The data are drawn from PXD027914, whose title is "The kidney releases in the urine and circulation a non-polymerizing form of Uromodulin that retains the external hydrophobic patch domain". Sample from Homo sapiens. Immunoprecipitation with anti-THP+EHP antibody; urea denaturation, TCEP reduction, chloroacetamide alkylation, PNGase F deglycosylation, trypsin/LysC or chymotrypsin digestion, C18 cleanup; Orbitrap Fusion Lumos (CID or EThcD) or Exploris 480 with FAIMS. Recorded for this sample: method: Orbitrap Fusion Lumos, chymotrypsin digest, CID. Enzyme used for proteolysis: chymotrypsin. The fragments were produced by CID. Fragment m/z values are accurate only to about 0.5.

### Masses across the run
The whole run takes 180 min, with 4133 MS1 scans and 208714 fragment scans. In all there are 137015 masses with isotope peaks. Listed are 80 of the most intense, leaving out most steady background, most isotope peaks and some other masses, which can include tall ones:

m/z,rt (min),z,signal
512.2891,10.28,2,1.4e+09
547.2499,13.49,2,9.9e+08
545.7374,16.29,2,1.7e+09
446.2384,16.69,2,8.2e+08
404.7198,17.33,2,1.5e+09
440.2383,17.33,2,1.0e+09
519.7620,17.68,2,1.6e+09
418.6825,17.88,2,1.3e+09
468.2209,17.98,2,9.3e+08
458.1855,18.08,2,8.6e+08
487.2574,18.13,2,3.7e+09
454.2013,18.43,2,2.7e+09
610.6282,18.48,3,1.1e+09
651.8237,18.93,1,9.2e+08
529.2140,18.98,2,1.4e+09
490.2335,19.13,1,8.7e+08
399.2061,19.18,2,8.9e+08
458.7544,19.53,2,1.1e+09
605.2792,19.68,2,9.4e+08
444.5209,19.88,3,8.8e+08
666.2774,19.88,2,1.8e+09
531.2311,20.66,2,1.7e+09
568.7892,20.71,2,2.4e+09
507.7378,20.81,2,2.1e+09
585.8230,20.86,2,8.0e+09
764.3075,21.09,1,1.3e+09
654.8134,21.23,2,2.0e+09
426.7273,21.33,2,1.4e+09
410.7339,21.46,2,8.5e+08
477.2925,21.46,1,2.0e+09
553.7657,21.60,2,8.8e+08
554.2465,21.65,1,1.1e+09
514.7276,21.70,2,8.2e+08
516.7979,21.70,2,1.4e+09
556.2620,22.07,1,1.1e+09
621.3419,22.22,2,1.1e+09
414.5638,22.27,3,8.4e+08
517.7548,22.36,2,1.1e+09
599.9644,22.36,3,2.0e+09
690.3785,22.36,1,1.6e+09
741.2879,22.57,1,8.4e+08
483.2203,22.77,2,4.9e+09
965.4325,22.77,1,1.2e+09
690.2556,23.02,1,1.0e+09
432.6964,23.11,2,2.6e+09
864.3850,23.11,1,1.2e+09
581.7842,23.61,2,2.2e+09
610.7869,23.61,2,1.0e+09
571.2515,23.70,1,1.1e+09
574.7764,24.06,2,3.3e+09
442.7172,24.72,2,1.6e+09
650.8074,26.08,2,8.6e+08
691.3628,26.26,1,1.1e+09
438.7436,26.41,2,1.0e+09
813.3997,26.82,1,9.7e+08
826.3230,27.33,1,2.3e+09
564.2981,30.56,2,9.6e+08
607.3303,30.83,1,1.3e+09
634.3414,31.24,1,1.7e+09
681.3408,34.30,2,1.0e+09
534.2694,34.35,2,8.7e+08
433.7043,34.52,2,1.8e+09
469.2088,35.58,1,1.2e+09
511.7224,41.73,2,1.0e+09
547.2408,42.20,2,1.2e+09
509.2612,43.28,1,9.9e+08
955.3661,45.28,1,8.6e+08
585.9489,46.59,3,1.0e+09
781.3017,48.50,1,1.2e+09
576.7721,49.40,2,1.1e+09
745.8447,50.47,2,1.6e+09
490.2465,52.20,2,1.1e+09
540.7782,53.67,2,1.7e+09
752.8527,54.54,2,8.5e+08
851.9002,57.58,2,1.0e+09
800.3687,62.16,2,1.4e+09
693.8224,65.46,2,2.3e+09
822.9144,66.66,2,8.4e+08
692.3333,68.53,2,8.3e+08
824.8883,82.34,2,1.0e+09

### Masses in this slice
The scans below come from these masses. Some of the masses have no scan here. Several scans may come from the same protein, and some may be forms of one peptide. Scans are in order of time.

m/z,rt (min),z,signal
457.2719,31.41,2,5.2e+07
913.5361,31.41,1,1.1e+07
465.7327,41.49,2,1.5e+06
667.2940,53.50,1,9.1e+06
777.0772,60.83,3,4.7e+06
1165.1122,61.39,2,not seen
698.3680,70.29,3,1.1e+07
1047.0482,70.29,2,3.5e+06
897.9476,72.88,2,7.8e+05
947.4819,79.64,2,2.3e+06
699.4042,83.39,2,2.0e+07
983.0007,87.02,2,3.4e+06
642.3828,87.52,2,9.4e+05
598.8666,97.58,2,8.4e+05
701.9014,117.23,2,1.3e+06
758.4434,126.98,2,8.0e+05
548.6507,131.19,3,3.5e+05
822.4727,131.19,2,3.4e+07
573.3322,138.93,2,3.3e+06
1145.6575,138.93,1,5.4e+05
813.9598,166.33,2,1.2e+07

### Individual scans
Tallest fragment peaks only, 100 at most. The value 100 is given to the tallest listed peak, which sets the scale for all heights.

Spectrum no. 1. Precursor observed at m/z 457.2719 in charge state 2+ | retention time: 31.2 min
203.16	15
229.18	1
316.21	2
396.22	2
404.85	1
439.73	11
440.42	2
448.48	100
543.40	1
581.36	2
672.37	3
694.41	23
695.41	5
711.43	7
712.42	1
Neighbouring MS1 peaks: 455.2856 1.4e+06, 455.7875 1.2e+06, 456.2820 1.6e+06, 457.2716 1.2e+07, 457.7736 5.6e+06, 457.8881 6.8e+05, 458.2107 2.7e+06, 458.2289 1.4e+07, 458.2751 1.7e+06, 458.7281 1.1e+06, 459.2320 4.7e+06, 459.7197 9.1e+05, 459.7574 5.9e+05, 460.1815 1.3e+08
Candidate peptides:
#1 QLEKVLPS, 99%
Peak labels: 203.16 = y2 | 316.21 = y3 | 448.48 = precursor-H2O^2+ | 581.36 = b5-NH3 | 672.37 = y6 | 694.41 = b6-NH3 | 695.41 = b6-NH3 M+1 | 711.43 = b6 | 712.42 = b6 M+1

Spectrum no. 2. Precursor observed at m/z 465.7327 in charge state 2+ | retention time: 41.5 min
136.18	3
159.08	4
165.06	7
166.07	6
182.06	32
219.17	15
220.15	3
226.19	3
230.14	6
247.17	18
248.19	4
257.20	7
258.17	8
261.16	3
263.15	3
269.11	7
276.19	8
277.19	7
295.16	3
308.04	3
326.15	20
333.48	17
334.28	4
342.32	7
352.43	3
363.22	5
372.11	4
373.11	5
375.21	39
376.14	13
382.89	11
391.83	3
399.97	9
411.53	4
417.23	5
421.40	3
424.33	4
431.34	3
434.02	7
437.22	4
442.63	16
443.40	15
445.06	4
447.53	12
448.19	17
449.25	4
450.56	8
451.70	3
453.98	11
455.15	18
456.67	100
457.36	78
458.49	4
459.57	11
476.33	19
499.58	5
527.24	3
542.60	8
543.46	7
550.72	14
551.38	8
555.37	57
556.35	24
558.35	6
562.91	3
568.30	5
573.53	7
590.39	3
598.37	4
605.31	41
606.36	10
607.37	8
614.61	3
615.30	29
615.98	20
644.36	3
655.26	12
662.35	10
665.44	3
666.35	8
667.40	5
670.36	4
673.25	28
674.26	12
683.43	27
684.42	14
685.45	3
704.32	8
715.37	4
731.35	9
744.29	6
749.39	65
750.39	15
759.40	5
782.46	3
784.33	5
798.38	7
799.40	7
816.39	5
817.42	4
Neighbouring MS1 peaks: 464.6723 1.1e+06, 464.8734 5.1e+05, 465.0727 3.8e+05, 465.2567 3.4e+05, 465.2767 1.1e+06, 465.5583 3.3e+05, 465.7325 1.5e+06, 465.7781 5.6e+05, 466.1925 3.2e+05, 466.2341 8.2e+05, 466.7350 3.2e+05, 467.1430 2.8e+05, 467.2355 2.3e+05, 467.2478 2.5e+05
Candidate peptides:
#1 KFSIEGSY, 99%
Peak labels: 182.06 = y1 | 258.17 = b2-H2O | 269.11 = y2 | 276.19 = b2 | 326.15 = y3 | 363.22 = b3 | 375.21 = b7^2+ | 437.22 = y4-H2O | 455.15 = y4 | 456.67 = precursor-H2O^2+ | 476.33 = b4 | 568.30 = y5 | 605.31 = b5 | 606.36 = b5 M+1 | 644.36 = b6-H2O | 655.26 = y6 | 662.35 = b6 | 731.35 = b7-H2O | 749.39 = b7 | 750.39 = b7 M+1 | 784.33 = y7-H2O

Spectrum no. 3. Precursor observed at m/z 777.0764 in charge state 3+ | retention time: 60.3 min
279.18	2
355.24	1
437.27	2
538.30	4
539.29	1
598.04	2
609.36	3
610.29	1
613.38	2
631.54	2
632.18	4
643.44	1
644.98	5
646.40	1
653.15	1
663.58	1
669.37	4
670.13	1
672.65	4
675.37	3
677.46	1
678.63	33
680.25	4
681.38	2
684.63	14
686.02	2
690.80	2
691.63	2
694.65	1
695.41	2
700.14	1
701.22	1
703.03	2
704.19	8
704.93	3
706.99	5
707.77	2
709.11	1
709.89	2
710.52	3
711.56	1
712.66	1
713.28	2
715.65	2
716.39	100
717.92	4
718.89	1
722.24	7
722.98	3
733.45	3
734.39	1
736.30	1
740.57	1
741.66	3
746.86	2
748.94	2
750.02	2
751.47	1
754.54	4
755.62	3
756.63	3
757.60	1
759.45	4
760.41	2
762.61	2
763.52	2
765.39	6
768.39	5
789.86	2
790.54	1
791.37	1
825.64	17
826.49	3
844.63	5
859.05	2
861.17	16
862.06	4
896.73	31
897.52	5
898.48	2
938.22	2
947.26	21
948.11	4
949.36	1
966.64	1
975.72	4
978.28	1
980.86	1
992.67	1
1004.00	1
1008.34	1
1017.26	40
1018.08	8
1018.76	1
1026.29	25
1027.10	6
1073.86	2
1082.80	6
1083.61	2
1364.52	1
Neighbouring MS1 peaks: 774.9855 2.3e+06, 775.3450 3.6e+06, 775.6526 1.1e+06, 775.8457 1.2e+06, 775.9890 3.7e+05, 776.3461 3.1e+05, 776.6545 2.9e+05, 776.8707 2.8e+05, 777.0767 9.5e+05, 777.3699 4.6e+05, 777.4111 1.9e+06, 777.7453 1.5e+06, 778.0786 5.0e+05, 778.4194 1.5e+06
Candidate peptides:
#1 VHKAVVEVDESGTRAAAATGTIF, 99%
Peak labels: 538.30 = y5 | 539.29 = y5 M+1 | 609.36 = y6 | 610.29 = y6 M+1 | 678.63 = b21-H2O^3+ | 680.25 = y7 | 681.38 = y7 M+1 | 684.63 = b21^3+ | 733.45 = y8-H2O | 734.39 = y8-H2O M+1 | 754.54 = b14^2+ | 825.64 = b16^2+ | 844.63 = b8-H2O | 861.17 = b17^2+ | 896.73 = b18^2+ | 947.26 = b19^2+ | 975.72 = b20^2+ | 1017.26 = b21-H2O^2+ | 1026.29 = b21^2+ | 1082.80 = b22^2+

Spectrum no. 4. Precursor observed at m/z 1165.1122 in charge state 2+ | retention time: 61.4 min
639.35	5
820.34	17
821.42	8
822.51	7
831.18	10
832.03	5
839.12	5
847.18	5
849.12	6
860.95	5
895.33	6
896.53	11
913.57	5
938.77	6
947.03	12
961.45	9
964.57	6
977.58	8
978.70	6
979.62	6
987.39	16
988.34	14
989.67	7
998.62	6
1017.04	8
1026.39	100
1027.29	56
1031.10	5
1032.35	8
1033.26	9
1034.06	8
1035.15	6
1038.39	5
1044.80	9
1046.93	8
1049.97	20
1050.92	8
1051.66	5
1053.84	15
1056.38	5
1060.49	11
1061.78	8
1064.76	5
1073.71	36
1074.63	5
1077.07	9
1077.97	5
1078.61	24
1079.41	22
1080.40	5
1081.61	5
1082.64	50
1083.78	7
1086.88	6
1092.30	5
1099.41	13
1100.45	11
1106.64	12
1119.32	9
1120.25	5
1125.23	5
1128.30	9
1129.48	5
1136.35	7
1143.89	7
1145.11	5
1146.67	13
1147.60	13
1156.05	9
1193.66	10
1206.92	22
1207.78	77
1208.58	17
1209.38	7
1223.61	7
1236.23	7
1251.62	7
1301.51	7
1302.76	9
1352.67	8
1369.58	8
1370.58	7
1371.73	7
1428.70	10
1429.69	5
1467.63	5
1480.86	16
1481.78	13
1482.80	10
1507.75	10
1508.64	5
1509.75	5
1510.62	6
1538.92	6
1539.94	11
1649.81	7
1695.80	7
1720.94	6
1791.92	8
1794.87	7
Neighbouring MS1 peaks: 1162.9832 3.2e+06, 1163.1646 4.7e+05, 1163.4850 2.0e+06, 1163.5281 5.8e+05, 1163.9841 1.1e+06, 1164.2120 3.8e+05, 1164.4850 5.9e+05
The same neutral mass as scan 3, at another charge. Recurring here: that scan's b18^2+, b21^2+ and b22^2+.
Candidate peptides:
#1 VHKAVVEVDESGTRAAAATGTIF, 99%
Peak labels: 896.53 = b18^2+ | 961.45 = y10-NH3 | 977.58 = b9 | 1026.39 = b21^2+ | 1073.71 = b22-H2O^2+ | 1078.61 = a10 | 1082.64 = b22^2+ | 1106.64 = b10 | 1156.05 = precursor-H2O^2+ | 1193.66 = b11 | 1223.61 = y13 | 1352.67 = y14 | 1467.63 = y15 | 1507.75 = b14 | 1508.64 = b14 M+1 | 1649.81 = b16 | 1695.80 = y17 | 1720.94 = b17 | 1791.92 = b18 | 1794.87 = y18

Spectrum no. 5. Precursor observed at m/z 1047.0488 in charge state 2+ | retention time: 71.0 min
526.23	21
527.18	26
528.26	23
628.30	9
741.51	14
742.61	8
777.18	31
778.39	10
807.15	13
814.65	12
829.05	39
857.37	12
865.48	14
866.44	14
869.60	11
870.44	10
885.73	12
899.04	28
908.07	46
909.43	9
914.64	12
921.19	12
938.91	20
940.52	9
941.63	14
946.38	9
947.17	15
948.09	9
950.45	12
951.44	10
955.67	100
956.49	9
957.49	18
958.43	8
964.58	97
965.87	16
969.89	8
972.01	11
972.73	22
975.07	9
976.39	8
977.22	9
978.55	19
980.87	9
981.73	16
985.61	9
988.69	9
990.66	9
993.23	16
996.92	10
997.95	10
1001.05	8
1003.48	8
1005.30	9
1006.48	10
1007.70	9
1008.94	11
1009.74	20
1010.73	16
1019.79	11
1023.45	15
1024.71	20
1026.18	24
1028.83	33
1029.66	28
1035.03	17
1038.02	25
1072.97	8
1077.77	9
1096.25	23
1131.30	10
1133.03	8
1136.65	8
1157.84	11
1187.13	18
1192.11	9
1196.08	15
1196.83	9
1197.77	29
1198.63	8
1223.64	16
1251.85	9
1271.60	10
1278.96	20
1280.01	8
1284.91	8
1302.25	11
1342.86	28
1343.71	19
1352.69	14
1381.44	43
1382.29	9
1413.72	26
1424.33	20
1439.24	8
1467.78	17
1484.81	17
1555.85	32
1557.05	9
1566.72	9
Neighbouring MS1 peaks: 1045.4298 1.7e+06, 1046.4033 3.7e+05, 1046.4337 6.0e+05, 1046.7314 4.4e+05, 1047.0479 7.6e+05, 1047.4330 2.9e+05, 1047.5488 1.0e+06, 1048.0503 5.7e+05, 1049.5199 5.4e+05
Compared with scan 3, the neutral mass is about 236.12 Da lighter. Shifted by that mass, divided by the ion's charge: scan 3's b19^2+ to 829.05 (b17^2+ here), b21^2+ to 908.07 (b19^2+ here), b22^2+ to 964.58 (b20^2+ here).
Candidate peptides:
#1 KAVVEVDESGTRAAAATGTIF, 99%
Peak labels: 527.18 = b5 | 741.51 = b7 | 742.61 = b7 M+1 | 829.05 = b17^2+ | 908.07 = b19^2+ | 940.52 = b9-NH3 | 957.49 = b9 | 958.43 = b9 M+1 | 964.58 = b20^2+ | 978.55 = y10 | 1038.02 = precursor-H2O^2+ | 1136.65 = y12 | 1223.64 = y13 | 1271.60 = b12 | 1352.69 = y14 | 1413.72 = b14 | 1467.78 = y15 or b15-NH3 | 1484.81 = b15 | 1555.85 = b16 | 1557.05 = b16 M+1 | 1566.72 = y16

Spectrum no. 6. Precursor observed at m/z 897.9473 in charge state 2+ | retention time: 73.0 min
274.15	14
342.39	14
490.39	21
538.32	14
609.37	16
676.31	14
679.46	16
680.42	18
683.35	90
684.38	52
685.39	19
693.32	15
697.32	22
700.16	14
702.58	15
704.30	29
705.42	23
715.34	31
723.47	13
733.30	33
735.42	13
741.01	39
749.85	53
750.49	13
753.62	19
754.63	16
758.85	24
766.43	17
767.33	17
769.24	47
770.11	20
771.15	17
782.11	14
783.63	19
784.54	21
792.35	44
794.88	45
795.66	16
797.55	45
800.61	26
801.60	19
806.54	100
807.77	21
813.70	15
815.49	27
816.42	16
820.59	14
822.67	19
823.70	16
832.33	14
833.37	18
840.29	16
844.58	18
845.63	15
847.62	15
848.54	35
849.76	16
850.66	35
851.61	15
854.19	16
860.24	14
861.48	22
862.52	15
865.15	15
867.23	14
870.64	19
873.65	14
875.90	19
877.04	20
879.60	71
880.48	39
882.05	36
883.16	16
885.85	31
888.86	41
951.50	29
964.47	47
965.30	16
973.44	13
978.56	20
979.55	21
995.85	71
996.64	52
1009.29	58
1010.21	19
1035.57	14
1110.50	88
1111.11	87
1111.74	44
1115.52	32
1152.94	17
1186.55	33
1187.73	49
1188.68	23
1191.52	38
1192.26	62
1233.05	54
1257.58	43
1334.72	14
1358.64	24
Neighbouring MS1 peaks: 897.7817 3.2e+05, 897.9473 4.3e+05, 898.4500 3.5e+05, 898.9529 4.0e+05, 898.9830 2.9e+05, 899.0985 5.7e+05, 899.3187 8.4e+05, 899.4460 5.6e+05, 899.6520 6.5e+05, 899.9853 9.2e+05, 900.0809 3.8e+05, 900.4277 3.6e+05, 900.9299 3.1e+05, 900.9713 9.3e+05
Against scan 5, this peptide measures about 298.20 Da lighter. The peaks in common include that scan's y10. Moved by the same mass: scan 5's b12 to 973.44 (b9 here), b14 to 1115.52 (b11 here), b15 to 1186.55 (b12 here), b16 to 1257.58 (b13 here).
Candidate peptides:
#1 VEVDESGTRAAAATGTIF, 99%
Peak labels: 538.32 = y5 | 609.37 = y6 | 680.42 = y7 | 848.54 = y17^2+ | 888.86 = precursor-H2O^2+ | 973.44 = b9 | 978.56 = y10 | 1115.52 = b11 | 1186.55 = b12 | 1257.58 = b13 | 1334.72 = y14-H2O | 1358.64 = b14

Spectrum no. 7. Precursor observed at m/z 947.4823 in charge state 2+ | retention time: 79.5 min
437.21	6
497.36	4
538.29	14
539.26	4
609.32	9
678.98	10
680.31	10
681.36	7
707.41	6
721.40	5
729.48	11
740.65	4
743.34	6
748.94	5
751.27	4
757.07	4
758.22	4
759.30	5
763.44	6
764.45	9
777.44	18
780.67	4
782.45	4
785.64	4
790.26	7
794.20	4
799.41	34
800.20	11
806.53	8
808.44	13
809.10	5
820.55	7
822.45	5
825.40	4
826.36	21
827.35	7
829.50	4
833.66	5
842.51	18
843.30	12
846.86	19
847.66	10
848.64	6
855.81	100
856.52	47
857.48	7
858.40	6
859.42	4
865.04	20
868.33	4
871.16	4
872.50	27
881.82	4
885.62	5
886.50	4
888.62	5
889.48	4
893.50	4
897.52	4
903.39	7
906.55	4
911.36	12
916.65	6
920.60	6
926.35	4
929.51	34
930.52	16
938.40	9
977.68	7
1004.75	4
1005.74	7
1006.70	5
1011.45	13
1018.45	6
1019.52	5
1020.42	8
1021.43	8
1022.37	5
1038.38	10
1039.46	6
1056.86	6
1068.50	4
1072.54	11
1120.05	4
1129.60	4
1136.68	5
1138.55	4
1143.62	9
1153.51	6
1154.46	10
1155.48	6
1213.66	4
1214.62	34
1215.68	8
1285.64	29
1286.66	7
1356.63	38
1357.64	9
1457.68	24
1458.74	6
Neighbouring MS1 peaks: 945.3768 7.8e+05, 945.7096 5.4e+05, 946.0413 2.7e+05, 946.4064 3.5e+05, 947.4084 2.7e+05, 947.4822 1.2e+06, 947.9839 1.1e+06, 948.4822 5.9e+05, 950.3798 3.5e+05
Compared with scan 6, the neutral mass is about 99.07 Da heavier. The peaks in common include that scan's y5, y6 and y7. Shifted by that mass: scan 6's b9 to 1072.54 (b10 here), b11 to 1214.62 (b12 here), b12 to 1285.64 (b13 here), b13 to 1356.63 (b14 here), b14 to 1457.68 (b15 here).
Candidate peptides:
#1 VVEVDESGTRAAAATGTIF, 99%
Peak labels: 437.21 = y4 | 538.29 = y5 | 539.26 = y5 M+1 | 609.32 = y6 | 678.98 = b14^2+ | 680.31 = y7 | 729.48 = b15^2+ | 799.41 = b17-H2O^2+ | 808.44 = b17^2+ | 822.45 = y9 | 865.04 = b18^2+ | 938.40 = precursor-H2O^2+ | 1072.54 = b10 | 1136.68 = y12 | 1143.62 = b11 | 1214.62 = b12 | 1215.68 = b12 M+1 | 1285.64 = b13 | 1286.66 = b13 M+1 | 1356.63 = b14 | 1357.64 = b14 M+1 | 1457.68 = b15 | 1458.74 = b15 M+1

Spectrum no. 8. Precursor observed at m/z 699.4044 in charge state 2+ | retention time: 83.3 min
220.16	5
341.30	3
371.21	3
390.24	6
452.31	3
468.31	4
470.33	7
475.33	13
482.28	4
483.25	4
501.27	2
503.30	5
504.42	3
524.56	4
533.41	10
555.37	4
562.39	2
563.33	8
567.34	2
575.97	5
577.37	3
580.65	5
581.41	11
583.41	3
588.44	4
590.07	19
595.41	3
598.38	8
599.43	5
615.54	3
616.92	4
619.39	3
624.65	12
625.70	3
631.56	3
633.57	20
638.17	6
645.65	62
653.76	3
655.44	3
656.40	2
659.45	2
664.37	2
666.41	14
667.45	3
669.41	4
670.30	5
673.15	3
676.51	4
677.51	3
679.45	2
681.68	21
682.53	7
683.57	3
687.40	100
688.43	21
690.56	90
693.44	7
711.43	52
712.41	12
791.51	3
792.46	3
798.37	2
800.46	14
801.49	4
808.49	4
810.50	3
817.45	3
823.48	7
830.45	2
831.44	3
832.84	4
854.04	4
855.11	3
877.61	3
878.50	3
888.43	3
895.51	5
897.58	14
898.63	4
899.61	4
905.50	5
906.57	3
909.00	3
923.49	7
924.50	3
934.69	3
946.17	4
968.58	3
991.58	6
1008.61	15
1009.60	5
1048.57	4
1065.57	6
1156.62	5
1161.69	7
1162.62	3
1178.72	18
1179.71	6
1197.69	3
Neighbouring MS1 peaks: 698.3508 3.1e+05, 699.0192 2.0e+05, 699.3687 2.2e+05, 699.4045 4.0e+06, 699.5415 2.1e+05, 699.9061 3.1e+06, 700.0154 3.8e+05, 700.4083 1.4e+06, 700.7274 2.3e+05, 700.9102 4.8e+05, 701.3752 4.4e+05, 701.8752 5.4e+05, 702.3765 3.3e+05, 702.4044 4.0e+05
Against scan 1, the neutral mass is about 484.26 Da heavier. The peaks in common include scan 1's b6. Shifted by that mass: scan 1's y2 to 687.40 (y7 here), y3 to 800.46 (y8 here), y6 to 1156.62 (y11 here).
Candidate peptides:
#1 QLEKVLPSLGISN, 99%
Peak labels: 220.16 = y2 | 371.21 = b3 | 390.24 = y4 | 482.28 = b4-NH3 | 503.30 = y5 | 533.41 = b10^2+ | 581.41 = b5-NH3 | 590.07 = b11^2+ | 598.38 = b5 | 633.57 = b12^2+ | 669.41 = y7-H2O | 670.30 = y7-NH3 | 687.40 = y7 | 688.43 = y7 M+1 | 690.56 = precursor-H2O^2+ | 693.44 = b6-H2O | 711.43 = b6 | 712.41 = b6 M+1 | 791.51 = b7-NH3 | 800.46 = y8 | 801.49 = y8 M+1 | 808.49 = b7 | 877.61 = b8-H2O | 878.50 = b8-NH3 | 895.51 = b8 | 991.58 = b9-NH3 | 1008.61 = b9 | 1048.57 = b10-NH3 | 1065.57 = b10 | 1156.62 = y11 | 1161.69 = b11-NH3 | 1162.62 = b11-NH3 M+1 | 1178.72 = b11 | 1179.71 = b11 M+1

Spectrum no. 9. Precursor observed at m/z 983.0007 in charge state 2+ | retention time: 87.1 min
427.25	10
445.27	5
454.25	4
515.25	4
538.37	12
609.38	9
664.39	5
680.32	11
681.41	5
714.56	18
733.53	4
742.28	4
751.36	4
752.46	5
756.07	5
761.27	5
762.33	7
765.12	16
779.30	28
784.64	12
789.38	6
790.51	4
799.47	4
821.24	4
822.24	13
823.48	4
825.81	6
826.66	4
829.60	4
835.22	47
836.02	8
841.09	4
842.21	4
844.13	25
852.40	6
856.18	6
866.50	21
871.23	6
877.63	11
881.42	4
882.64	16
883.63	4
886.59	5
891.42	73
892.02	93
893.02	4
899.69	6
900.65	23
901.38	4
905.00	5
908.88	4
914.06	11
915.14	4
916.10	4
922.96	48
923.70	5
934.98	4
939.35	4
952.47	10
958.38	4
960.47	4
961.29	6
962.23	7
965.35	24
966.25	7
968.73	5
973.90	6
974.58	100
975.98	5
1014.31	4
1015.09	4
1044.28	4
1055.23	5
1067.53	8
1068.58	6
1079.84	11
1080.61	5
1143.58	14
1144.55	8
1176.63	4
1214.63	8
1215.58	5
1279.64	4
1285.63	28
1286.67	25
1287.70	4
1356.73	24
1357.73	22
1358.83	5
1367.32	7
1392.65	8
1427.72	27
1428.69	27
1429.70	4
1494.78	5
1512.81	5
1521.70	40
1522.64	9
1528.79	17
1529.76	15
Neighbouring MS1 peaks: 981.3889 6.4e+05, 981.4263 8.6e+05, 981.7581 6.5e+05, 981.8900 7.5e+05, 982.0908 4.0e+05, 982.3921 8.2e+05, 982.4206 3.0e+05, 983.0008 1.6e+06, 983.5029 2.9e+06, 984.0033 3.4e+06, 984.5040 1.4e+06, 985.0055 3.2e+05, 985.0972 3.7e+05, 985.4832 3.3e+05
Against scan 7, this peptide measures about 71.04 Da heavier. Shared peaks include that scan's y5, y6 and y7. Shifted by that mass: that scan's b10 to 1143.58 (b11 here), b11 to 1214.63 (b12 here), b12 to 1285.63 (b13 here), b13 to 1356.73 (b14 here), b14 to 1427.72 (b15 here).
Candidate peptides:
#1 AVVEVDESGTRAAAATGTIF, 99%
Peak labels: 538.37 = y5 | 609.38 = y6 | 680.32 = y7 | 681.41 = y7 M+1 | 714.56 = b15^2+ | 742.28 = b7 | 751.36 = y8 | 765.12 = b16^2+ | 844.13 = b18^2+ | 900.65 = b19^2+ | 960.47 = y10-H2O | 1143.58 = b11 | 1144.55 = b11 M+1 | 1214.63 = b12 | 1215.58 = b12 M+1 | 1285.63 = b13 | 1286.67 = b13 M+1 | 1356.73 = b14 | 1357.73 = b14 M+1 | 1427.72 = b15 | 1428.69 = b15 M+1 | 1528.79 = b16 | 1529.76 = b16 M+1

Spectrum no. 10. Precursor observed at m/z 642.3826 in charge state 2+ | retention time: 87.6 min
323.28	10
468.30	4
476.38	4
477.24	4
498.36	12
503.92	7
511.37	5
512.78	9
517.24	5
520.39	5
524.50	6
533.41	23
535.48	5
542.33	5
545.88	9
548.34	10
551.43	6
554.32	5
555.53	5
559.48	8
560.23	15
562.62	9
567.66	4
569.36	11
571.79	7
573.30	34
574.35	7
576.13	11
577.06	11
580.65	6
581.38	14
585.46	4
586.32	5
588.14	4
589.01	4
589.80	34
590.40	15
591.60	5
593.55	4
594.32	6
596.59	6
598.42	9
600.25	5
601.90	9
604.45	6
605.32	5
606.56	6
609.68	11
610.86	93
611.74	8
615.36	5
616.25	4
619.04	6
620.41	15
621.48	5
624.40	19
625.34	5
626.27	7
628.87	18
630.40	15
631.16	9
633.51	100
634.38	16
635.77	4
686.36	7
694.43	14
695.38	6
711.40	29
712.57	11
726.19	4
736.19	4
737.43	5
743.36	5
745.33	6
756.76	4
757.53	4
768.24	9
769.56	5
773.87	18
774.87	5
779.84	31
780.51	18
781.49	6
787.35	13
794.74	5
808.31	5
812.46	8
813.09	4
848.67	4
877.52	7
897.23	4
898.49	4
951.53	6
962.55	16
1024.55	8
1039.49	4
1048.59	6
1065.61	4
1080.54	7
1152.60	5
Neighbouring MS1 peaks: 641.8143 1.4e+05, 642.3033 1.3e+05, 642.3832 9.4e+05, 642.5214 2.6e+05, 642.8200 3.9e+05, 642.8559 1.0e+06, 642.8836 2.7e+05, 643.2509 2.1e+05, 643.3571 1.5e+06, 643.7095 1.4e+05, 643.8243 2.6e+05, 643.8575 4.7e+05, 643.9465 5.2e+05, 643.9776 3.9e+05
Compared with scan 8, the neutral mass is about 114.04 Da lighter. Shared peaks include scan 8's b5, b6, b10, b10^2+ and b11^2+. Shifted by that mass: scan 8's y7 to 573.30 (y6 here), y8 to 686.36 (y7 here).
Candidate peptides:
#1 QLEKVLPSLGIS, 90%
Peak labels: 476.38 = y5 | 533.41 = b10^2+ | 573.30 = y6 | 574.35 = y6 M+1 | 581.38 = b5-NH3 | 589.80 = b11^2+ | 598.42 = b5 | 633.51 = precursor-H2O^2+ | 686.36 = y7 | 694.43 = b6-NH3 | 695.38 = b6-NH3 M+1 | 711.40 = b6 | 712.57 = b6 M+1 | 877.52 = b8-H2O | 1024.55 = y10-H2O | 1048.59 = b10-NH3 | 1065.61 = b10

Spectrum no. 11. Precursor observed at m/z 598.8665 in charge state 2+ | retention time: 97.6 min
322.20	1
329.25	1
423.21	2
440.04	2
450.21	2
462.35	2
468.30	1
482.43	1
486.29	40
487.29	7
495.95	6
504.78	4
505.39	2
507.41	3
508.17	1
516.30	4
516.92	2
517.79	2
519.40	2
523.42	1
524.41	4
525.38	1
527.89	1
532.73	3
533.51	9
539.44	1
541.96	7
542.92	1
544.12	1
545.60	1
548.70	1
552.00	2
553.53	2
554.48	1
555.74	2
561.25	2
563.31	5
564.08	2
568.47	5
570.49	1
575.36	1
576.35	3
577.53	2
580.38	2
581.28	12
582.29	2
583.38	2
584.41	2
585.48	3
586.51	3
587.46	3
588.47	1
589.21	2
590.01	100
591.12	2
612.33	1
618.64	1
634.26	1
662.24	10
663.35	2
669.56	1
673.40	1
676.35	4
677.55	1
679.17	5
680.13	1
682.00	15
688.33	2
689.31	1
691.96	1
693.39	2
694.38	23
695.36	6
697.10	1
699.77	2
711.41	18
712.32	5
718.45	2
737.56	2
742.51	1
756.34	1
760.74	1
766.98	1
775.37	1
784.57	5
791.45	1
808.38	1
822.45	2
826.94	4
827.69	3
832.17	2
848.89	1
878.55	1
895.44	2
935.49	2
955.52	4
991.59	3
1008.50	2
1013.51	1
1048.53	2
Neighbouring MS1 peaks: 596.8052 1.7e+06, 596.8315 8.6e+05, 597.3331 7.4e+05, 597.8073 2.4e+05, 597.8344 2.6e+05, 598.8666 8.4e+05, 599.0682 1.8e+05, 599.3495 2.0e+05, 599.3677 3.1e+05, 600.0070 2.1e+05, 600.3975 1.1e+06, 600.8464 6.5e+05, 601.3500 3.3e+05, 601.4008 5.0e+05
Against scan 10, the neutral mass is about 87.03 Da lighter. Shared peaks include that scan's b6 and b10^2+. Moved by the same mass: scan 10's y6 to 486.29 (y5 here).
Candidate peptides:
#1 QLEKVLPSLGI, 99%
Peak labels: 486.29 = y5 | 487.29 = y5 M+1 | 533.51 = b10^2+ | 581.28 = b5-NH3 or y6-H2O | 590.01 = precursor-H2O^2+ | 694.38 = b6-NH3 | 695.36 = b6-NH3 M+1 | 711.41 = b6 | 712.32 = b6 M+1 | 955.52 = y9 | 991.59 = b9-NH3

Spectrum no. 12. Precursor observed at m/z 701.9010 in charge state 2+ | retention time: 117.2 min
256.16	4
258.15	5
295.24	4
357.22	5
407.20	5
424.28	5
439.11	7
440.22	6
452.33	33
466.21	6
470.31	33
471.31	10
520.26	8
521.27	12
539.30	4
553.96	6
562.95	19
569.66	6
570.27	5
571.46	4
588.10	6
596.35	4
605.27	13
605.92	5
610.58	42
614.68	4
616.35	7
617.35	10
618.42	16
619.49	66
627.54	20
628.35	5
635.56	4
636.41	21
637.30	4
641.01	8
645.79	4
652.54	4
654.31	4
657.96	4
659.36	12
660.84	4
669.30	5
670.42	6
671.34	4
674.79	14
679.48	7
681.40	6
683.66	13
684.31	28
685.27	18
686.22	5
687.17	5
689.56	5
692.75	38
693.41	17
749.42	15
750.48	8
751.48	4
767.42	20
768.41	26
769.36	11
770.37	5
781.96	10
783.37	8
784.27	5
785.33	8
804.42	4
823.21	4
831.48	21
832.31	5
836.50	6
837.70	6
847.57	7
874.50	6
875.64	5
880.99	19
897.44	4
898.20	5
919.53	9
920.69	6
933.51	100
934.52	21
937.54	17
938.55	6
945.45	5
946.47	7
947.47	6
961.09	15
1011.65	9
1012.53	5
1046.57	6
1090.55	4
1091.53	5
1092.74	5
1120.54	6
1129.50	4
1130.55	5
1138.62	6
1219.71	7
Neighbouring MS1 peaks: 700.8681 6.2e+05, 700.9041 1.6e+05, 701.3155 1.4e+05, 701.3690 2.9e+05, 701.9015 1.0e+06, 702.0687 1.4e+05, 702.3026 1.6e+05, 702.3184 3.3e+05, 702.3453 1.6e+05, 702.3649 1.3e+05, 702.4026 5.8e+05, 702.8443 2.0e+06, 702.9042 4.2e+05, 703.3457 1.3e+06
Candidate peptides:
#1 EKVLPSLGISNVF, 99%
Peak labels: 258.15 = b2 | 357.22 = b3 | 452.33 = b4-H2O | 466.21 = y4 | 470.31 = b4 | 471.31 = b4 M+1 | 539.30 = a5 | 618.42 = y6-H2O | 619.49 = b12^2+ | 636.41 = y6 or b6-H2O | 654.31 = b6 | 692.75 = precursor-H2O^2+ | 749.42 = y7 | 767.42 = b7 | 836.50 = y8 | 919.53 = b9-H2O | 933.51 = y9 | 934.52 = y9 M+1 | 937.54 = b9 | 938.55 = b9 M+1 | 1046.57 = y10 | 1120.54 = b11-H2O | 1138.62 = b11 | 1219.71 = b12-H2O

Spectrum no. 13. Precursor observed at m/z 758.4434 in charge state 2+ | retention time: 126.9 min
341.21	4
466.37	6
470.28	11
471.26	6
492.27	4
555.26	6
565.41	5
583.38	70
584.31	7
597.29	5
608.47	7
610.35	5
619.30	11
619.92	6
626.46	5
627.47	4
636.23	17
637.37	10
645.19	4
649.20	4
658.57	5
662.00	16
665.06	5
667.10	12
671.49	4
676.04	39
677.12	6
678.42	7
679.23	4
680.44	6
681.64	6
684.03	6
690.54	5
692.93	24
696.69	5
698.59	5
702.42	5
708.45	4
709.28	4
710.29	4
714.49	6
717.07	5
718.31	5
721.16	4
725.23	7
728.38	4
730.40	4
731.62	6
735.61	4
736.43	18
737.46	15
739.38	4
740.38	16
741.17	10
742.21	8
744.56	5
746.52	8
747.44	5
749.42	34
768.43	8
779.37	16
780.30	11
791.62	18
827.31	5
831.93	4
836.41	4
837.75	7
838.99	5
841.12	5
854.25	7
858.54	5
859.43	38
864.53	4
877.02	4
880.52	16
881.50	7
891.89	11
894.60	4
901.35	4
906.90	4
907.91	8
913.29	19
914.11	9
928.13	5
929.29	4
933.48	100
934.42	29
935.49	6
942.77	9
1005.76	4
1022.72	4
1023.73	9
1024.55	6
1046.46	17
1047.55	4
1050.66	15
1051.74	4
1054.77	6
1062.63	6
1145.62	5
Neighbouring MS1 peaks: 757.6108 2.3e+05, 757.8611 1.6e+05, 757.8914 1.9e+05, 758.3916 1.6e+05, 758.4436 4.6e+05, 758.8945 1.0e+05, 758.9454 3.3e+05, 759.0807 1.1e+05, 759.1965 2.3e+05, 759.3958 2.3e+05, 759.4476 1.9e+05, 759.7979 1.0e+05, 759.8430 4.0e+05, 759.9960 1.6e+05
Against scan 12, the neutral mass is about 113.08 Da heavier. Recurring here: that scan's y8, y9 and y10. Moved by the same mass, divided by the ion's charge: scan 12's b3 to 470.28 (b4 here), b4 to 583.38 (b5 here), b7 to 880.52 (b8 here), b9 to 1050.66 (b10 here), b12^2+ to 676.04 (b13^2+ here).
Candidate peptides:
#1 LEKVLPSLGISNVF, 99%
Peak labels: 470.28 = b4 | 565.41 = b5-H2O | 583.38 = b5 | 584.31 = b5 M+1 | 619.30 = y6-NH3 | 636.23 = y6 | 676.04 = b13^2+ | 680.44 = b6 | 692.93 = y13-H2O^2+ | 836.41 = y8 | 880.52 = b8 | 881.50 = b8 M+1 | 933.48 = y9 | 934.42 = y9 M+1 | 1046.46 = y10 | 1047.55 = y10 M+1 | 1050.66 = b10 | 1051.74 = b10 M+1 | 1145.62 = y11

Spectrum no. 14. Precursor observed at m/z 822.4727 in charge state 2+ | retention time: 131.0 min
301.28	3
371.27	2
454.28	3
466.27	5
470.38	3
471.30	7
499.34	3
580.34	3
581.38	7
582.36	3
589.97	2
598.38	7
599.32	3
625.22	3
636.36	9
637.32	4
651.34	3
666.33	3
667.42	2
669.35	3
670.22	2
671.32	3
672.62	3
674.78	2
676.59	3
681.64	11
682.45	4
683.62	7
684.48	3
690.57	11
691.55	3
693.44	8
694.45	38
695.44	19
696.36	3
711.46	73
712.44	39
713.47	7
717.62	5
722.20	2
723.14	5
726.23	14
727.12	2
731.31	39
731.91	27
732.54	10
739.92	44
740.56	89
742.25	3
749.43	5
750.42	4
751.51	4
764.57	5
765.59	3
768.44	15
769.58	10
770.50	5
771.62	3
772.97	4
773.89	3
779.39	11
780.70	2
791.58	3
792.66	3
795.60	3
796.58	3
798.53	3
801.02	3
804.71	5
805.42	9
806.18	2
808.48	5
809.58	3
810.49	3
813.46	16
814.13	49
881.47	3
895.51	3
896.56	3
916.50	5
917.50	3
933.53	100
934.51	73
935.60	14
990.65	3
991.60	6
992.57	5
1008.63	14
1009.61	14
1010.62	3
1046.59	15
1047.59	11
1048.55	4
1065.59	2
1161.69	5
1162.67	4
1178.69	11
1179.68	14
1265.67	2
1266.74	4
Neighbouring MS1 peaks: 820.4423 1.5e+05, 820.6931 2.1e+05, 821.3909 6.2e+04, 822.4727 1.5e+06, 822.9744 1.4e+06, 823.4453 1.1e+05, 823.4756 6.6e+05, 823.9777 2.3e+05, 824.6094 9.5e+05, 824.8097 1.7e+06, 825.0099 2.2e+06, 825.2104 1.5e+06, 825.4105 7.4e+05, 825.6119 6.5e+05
Relative to scan 13, this peptide measures about 128.06 Da heavier. The peaks in common include that scan's y6, y9 and y10. Moved by the same mass: that scan's b4 to 598.38 (b5 here), b5 to 711.46 (b6 here), b6 to 808.48 (b7 here), b8 to 1008.63 (b9 here), b10 to 1178.69 (b11 here).
Candidate peptides:
#1 QLEKVLPSLGISNVF, 99%
Peak labels: 371.27 = b3 | 466.27 = y4 | 471.30 = a4 | 499.34 = b4 | 580.34 = b5-H2O | 581.38 = b5-NH3 | 582.36 = b5-NH3 M+1 | 598.38 = b5 | 599.32 = b5 M+1 | 636.36 = y6 | 637.32 = y6 M+1 | 690.57 = b13^2+ | 693.44 = b6-H2O | 694.45 = b6-NH3 | 695.44 = b6-NH3 M+1 | 711.46 = b6 | 712.44 = b6 M+1 | 739.92 = b14^2+ | 749.43 = y7 | 808.48 = b7 | 809.58 = b7 M+1 | 813.46 = precursor-H2O^2+ | 895.51 = b8 | 916.50 = y9-NH3 | 917.50 = y9-NH3 M+1 | 933.53 = y9 | 934.51 = y9 M+1 | 990.65 = b9-H2O | 991.60 = b9-NH3 | 992.57 = b9-NH3 M+1 | 1008.63 = b9 | 1046.59 = y10 | 1065.59 = b10 | 1161.69 = b11-NH3 | 1162.67 = b11-NH3 M+1 | 1178.69 = b11 | 1265.67 = b12

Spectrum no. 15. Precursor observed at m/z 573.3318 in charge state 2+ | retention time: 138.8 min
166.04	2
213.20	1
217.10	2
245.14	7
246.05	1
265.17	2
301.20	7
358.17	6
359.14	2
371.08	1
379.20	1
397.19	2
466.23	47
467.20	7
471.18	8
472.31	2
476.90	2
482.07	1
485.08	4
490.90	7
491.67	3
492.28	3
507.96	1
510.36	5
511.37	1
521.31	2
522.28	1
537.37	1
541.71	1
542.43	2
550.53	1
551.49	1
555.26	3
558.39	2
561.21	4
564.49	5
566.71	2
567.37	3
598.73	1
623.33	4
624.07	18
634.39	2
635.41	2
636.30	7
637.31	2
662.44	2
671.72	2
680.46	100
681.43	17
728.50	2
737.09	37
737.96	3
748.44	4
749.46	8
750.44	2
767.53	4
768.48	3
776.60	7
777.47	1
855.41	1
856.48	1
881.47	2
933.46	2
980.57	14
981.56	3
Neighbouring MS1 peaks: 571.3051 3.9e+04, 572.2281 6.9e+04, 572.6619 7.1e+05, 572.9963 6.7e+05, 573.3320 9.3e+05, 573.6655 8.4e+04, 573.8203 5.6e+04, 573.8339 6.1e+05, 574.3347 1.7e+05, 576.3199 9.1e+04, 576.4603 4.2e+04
Against scan 12, this peptide measures about 257.14 Da lighter. Recurring here: scan 12's y4 and y9. Shifted by that mass: scan 12's b7 to 510.36 (b5 here), b9 to 680.46 (b7 here), b11 to 881.47 (b9 here).
Candidate peptides:
#1 VLPSLGISNVF, 99%
Peak labels: 466.23 = y4 | 467.20 = y4 M+1 | 492.28 = b5-H2O | 510.36 = b5 | 511.37 = b5 M+1 | 564.49 = precursor-H2O^2+ | 567.37 = b6 | 636.30 = y6 | 637.31 = y6 M+1 | 662.44 = b7-H2O | 680.46 = b7 | 681.43 = b7 M+1 | 767.53 = b8 | 881.47 = b9 | 933.46 = y9 | 980.57 = b10 | 981.56 = b10 M+1

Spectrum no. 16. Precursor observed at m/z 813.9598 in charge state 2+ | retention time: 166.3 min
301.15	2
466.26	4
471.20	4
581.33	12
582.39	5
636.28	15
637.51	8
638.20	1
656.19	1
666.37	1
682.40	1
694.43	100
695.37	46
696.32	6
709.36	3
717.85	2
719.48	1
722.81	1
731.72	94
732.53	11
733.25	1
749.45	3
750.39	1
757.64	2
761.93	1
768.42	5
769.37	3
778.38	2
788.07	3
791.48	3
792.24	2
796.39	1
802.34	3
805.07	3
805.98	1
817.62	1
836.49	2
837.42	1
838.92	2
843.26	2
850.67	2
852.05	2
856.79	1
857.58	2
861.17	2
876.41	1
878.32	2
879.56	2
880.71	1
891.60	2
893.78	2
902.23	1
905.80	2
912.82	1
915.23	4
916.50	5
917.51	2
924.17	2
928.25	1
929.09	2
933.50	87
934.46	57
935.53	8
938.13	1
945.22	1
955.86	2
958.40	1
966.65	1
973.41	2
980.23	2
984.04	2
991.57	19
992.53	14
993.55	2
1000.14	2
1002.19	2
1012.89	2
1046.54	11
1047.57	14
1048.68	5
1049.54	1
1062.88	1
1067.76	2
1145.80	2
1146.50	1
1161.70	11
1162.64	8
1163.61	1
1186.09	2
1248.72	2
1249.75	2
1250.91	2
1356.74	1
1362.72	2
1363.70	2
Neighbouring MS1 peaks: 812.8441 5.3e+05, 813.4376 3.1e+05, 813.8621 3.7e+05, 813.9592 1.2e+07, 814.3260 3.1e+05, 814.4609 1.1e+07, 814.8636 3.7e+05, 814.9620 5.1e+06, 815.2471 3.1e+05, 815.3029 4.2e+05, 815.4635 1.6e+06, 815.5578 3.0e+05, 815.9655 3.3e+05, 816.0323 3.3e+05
Compared with scan 14, the neutral mass is about 17.03 Da lighter. The peaks in common include scan 14's y4, y6, y7, y9 and y10. Moved by the same mass: scan 14's b5 to 581.33, b6 to 694.43, b7 to 791.48, b9 to 991.57, b11 to 1161.70.
Candidate peptides:
#1 (pyro)-QLEKVLPSLGISNVF, 99%
Peak labels: 466.26 = y4 | 581.33 = b5 | 582.39 = b5 M+1 | 636.28 = y6 | 694.43 = b6 | 695.37 = b6 M+1 | 731.72 = b14^2+ | 749.45 = y7 | 750.39 = y7 M+1 | 791.48 = b7 | 805.07 = precursor-H2O^2+ | 836.49 = y8 | 837.42 = y8 M+1 | 916.50 = y9-NH3 | 917.51 = y9-NH3 M+1 | 933.50 = y9 | 934.46 = y9 M+1 | 991.57 = b9 | 992.53 = b9 M+1 | 1046.54 = y10 | 1161.70 = b11 | 1162.64 = b11 M+1 | 1248.72 = b12 | 1362.72 = b13 | 1363.70 = b13 M+1

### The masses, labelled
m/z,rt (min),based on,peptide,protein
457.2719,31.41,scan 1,QLEKVLPS,SERPINA5
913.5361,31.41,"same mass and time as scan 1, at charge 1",QLEKVLPS,SERPINA5
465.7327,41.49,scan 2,KFSIEGSY,SERPINA5
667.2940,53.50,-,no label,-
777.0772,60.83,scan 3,VHKAVVEVDESGTRAAAATGTIF,SERPINA5
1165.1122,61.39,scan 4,VHKAVVEVDESGTRAAAATGTIF,SERPINA5
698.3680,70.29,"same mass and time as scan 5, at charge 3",KAVVEVDESGTRAAAATGTIF,SERPINA5
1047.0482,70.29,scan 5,KAVVEVDESGTRAAAATGTIF,SERPINA5
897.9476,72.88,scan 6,VEVDESGTRAAAATGTIF,SERPINA5
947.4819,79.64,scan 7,VVEVDESGTRAAAATGTIF,SERPINA5
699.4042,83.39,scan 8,QLEKVLPSLGISN,SERPINA5
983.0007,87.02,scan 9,AVVEVDESGTRAAAATGTIF,SERPINA5
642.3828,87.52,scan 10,QLEKVLPSLGIS,SERPINA5
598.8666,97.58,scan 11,QLEKVLPSLGI,SERPINA5
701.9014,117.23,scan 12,EKVLPSLGISNVF,SERPINA5
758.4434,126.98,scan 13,LEKVLPSLGISNVF,SERPINA5
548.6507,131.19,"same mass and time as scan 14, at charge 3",QLEKVLPSLGISNVF,SERPINA5
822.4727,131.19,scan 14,QLEKVLPSLGISNVF,SERPINA5
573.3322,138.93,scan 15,VLPSLGISNVF,SERPINA5
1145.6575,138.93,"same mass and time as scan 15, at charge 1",VLPSLGISNVF,SERPINA5
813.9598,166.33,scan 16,(pyro)-QLEKVLPSLGISNVF,SERPINA5

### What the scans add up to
- Scans 1, 2, 3, 4, 5, 6, 7, 8, 9, 10, 11, 12, 13, 14, 15 and 16: 14 peptides of Plasma serine protease inhibitor (SERPINA5, P05154). These scans cover residues 305-327 and 348-370 of its 406 residues.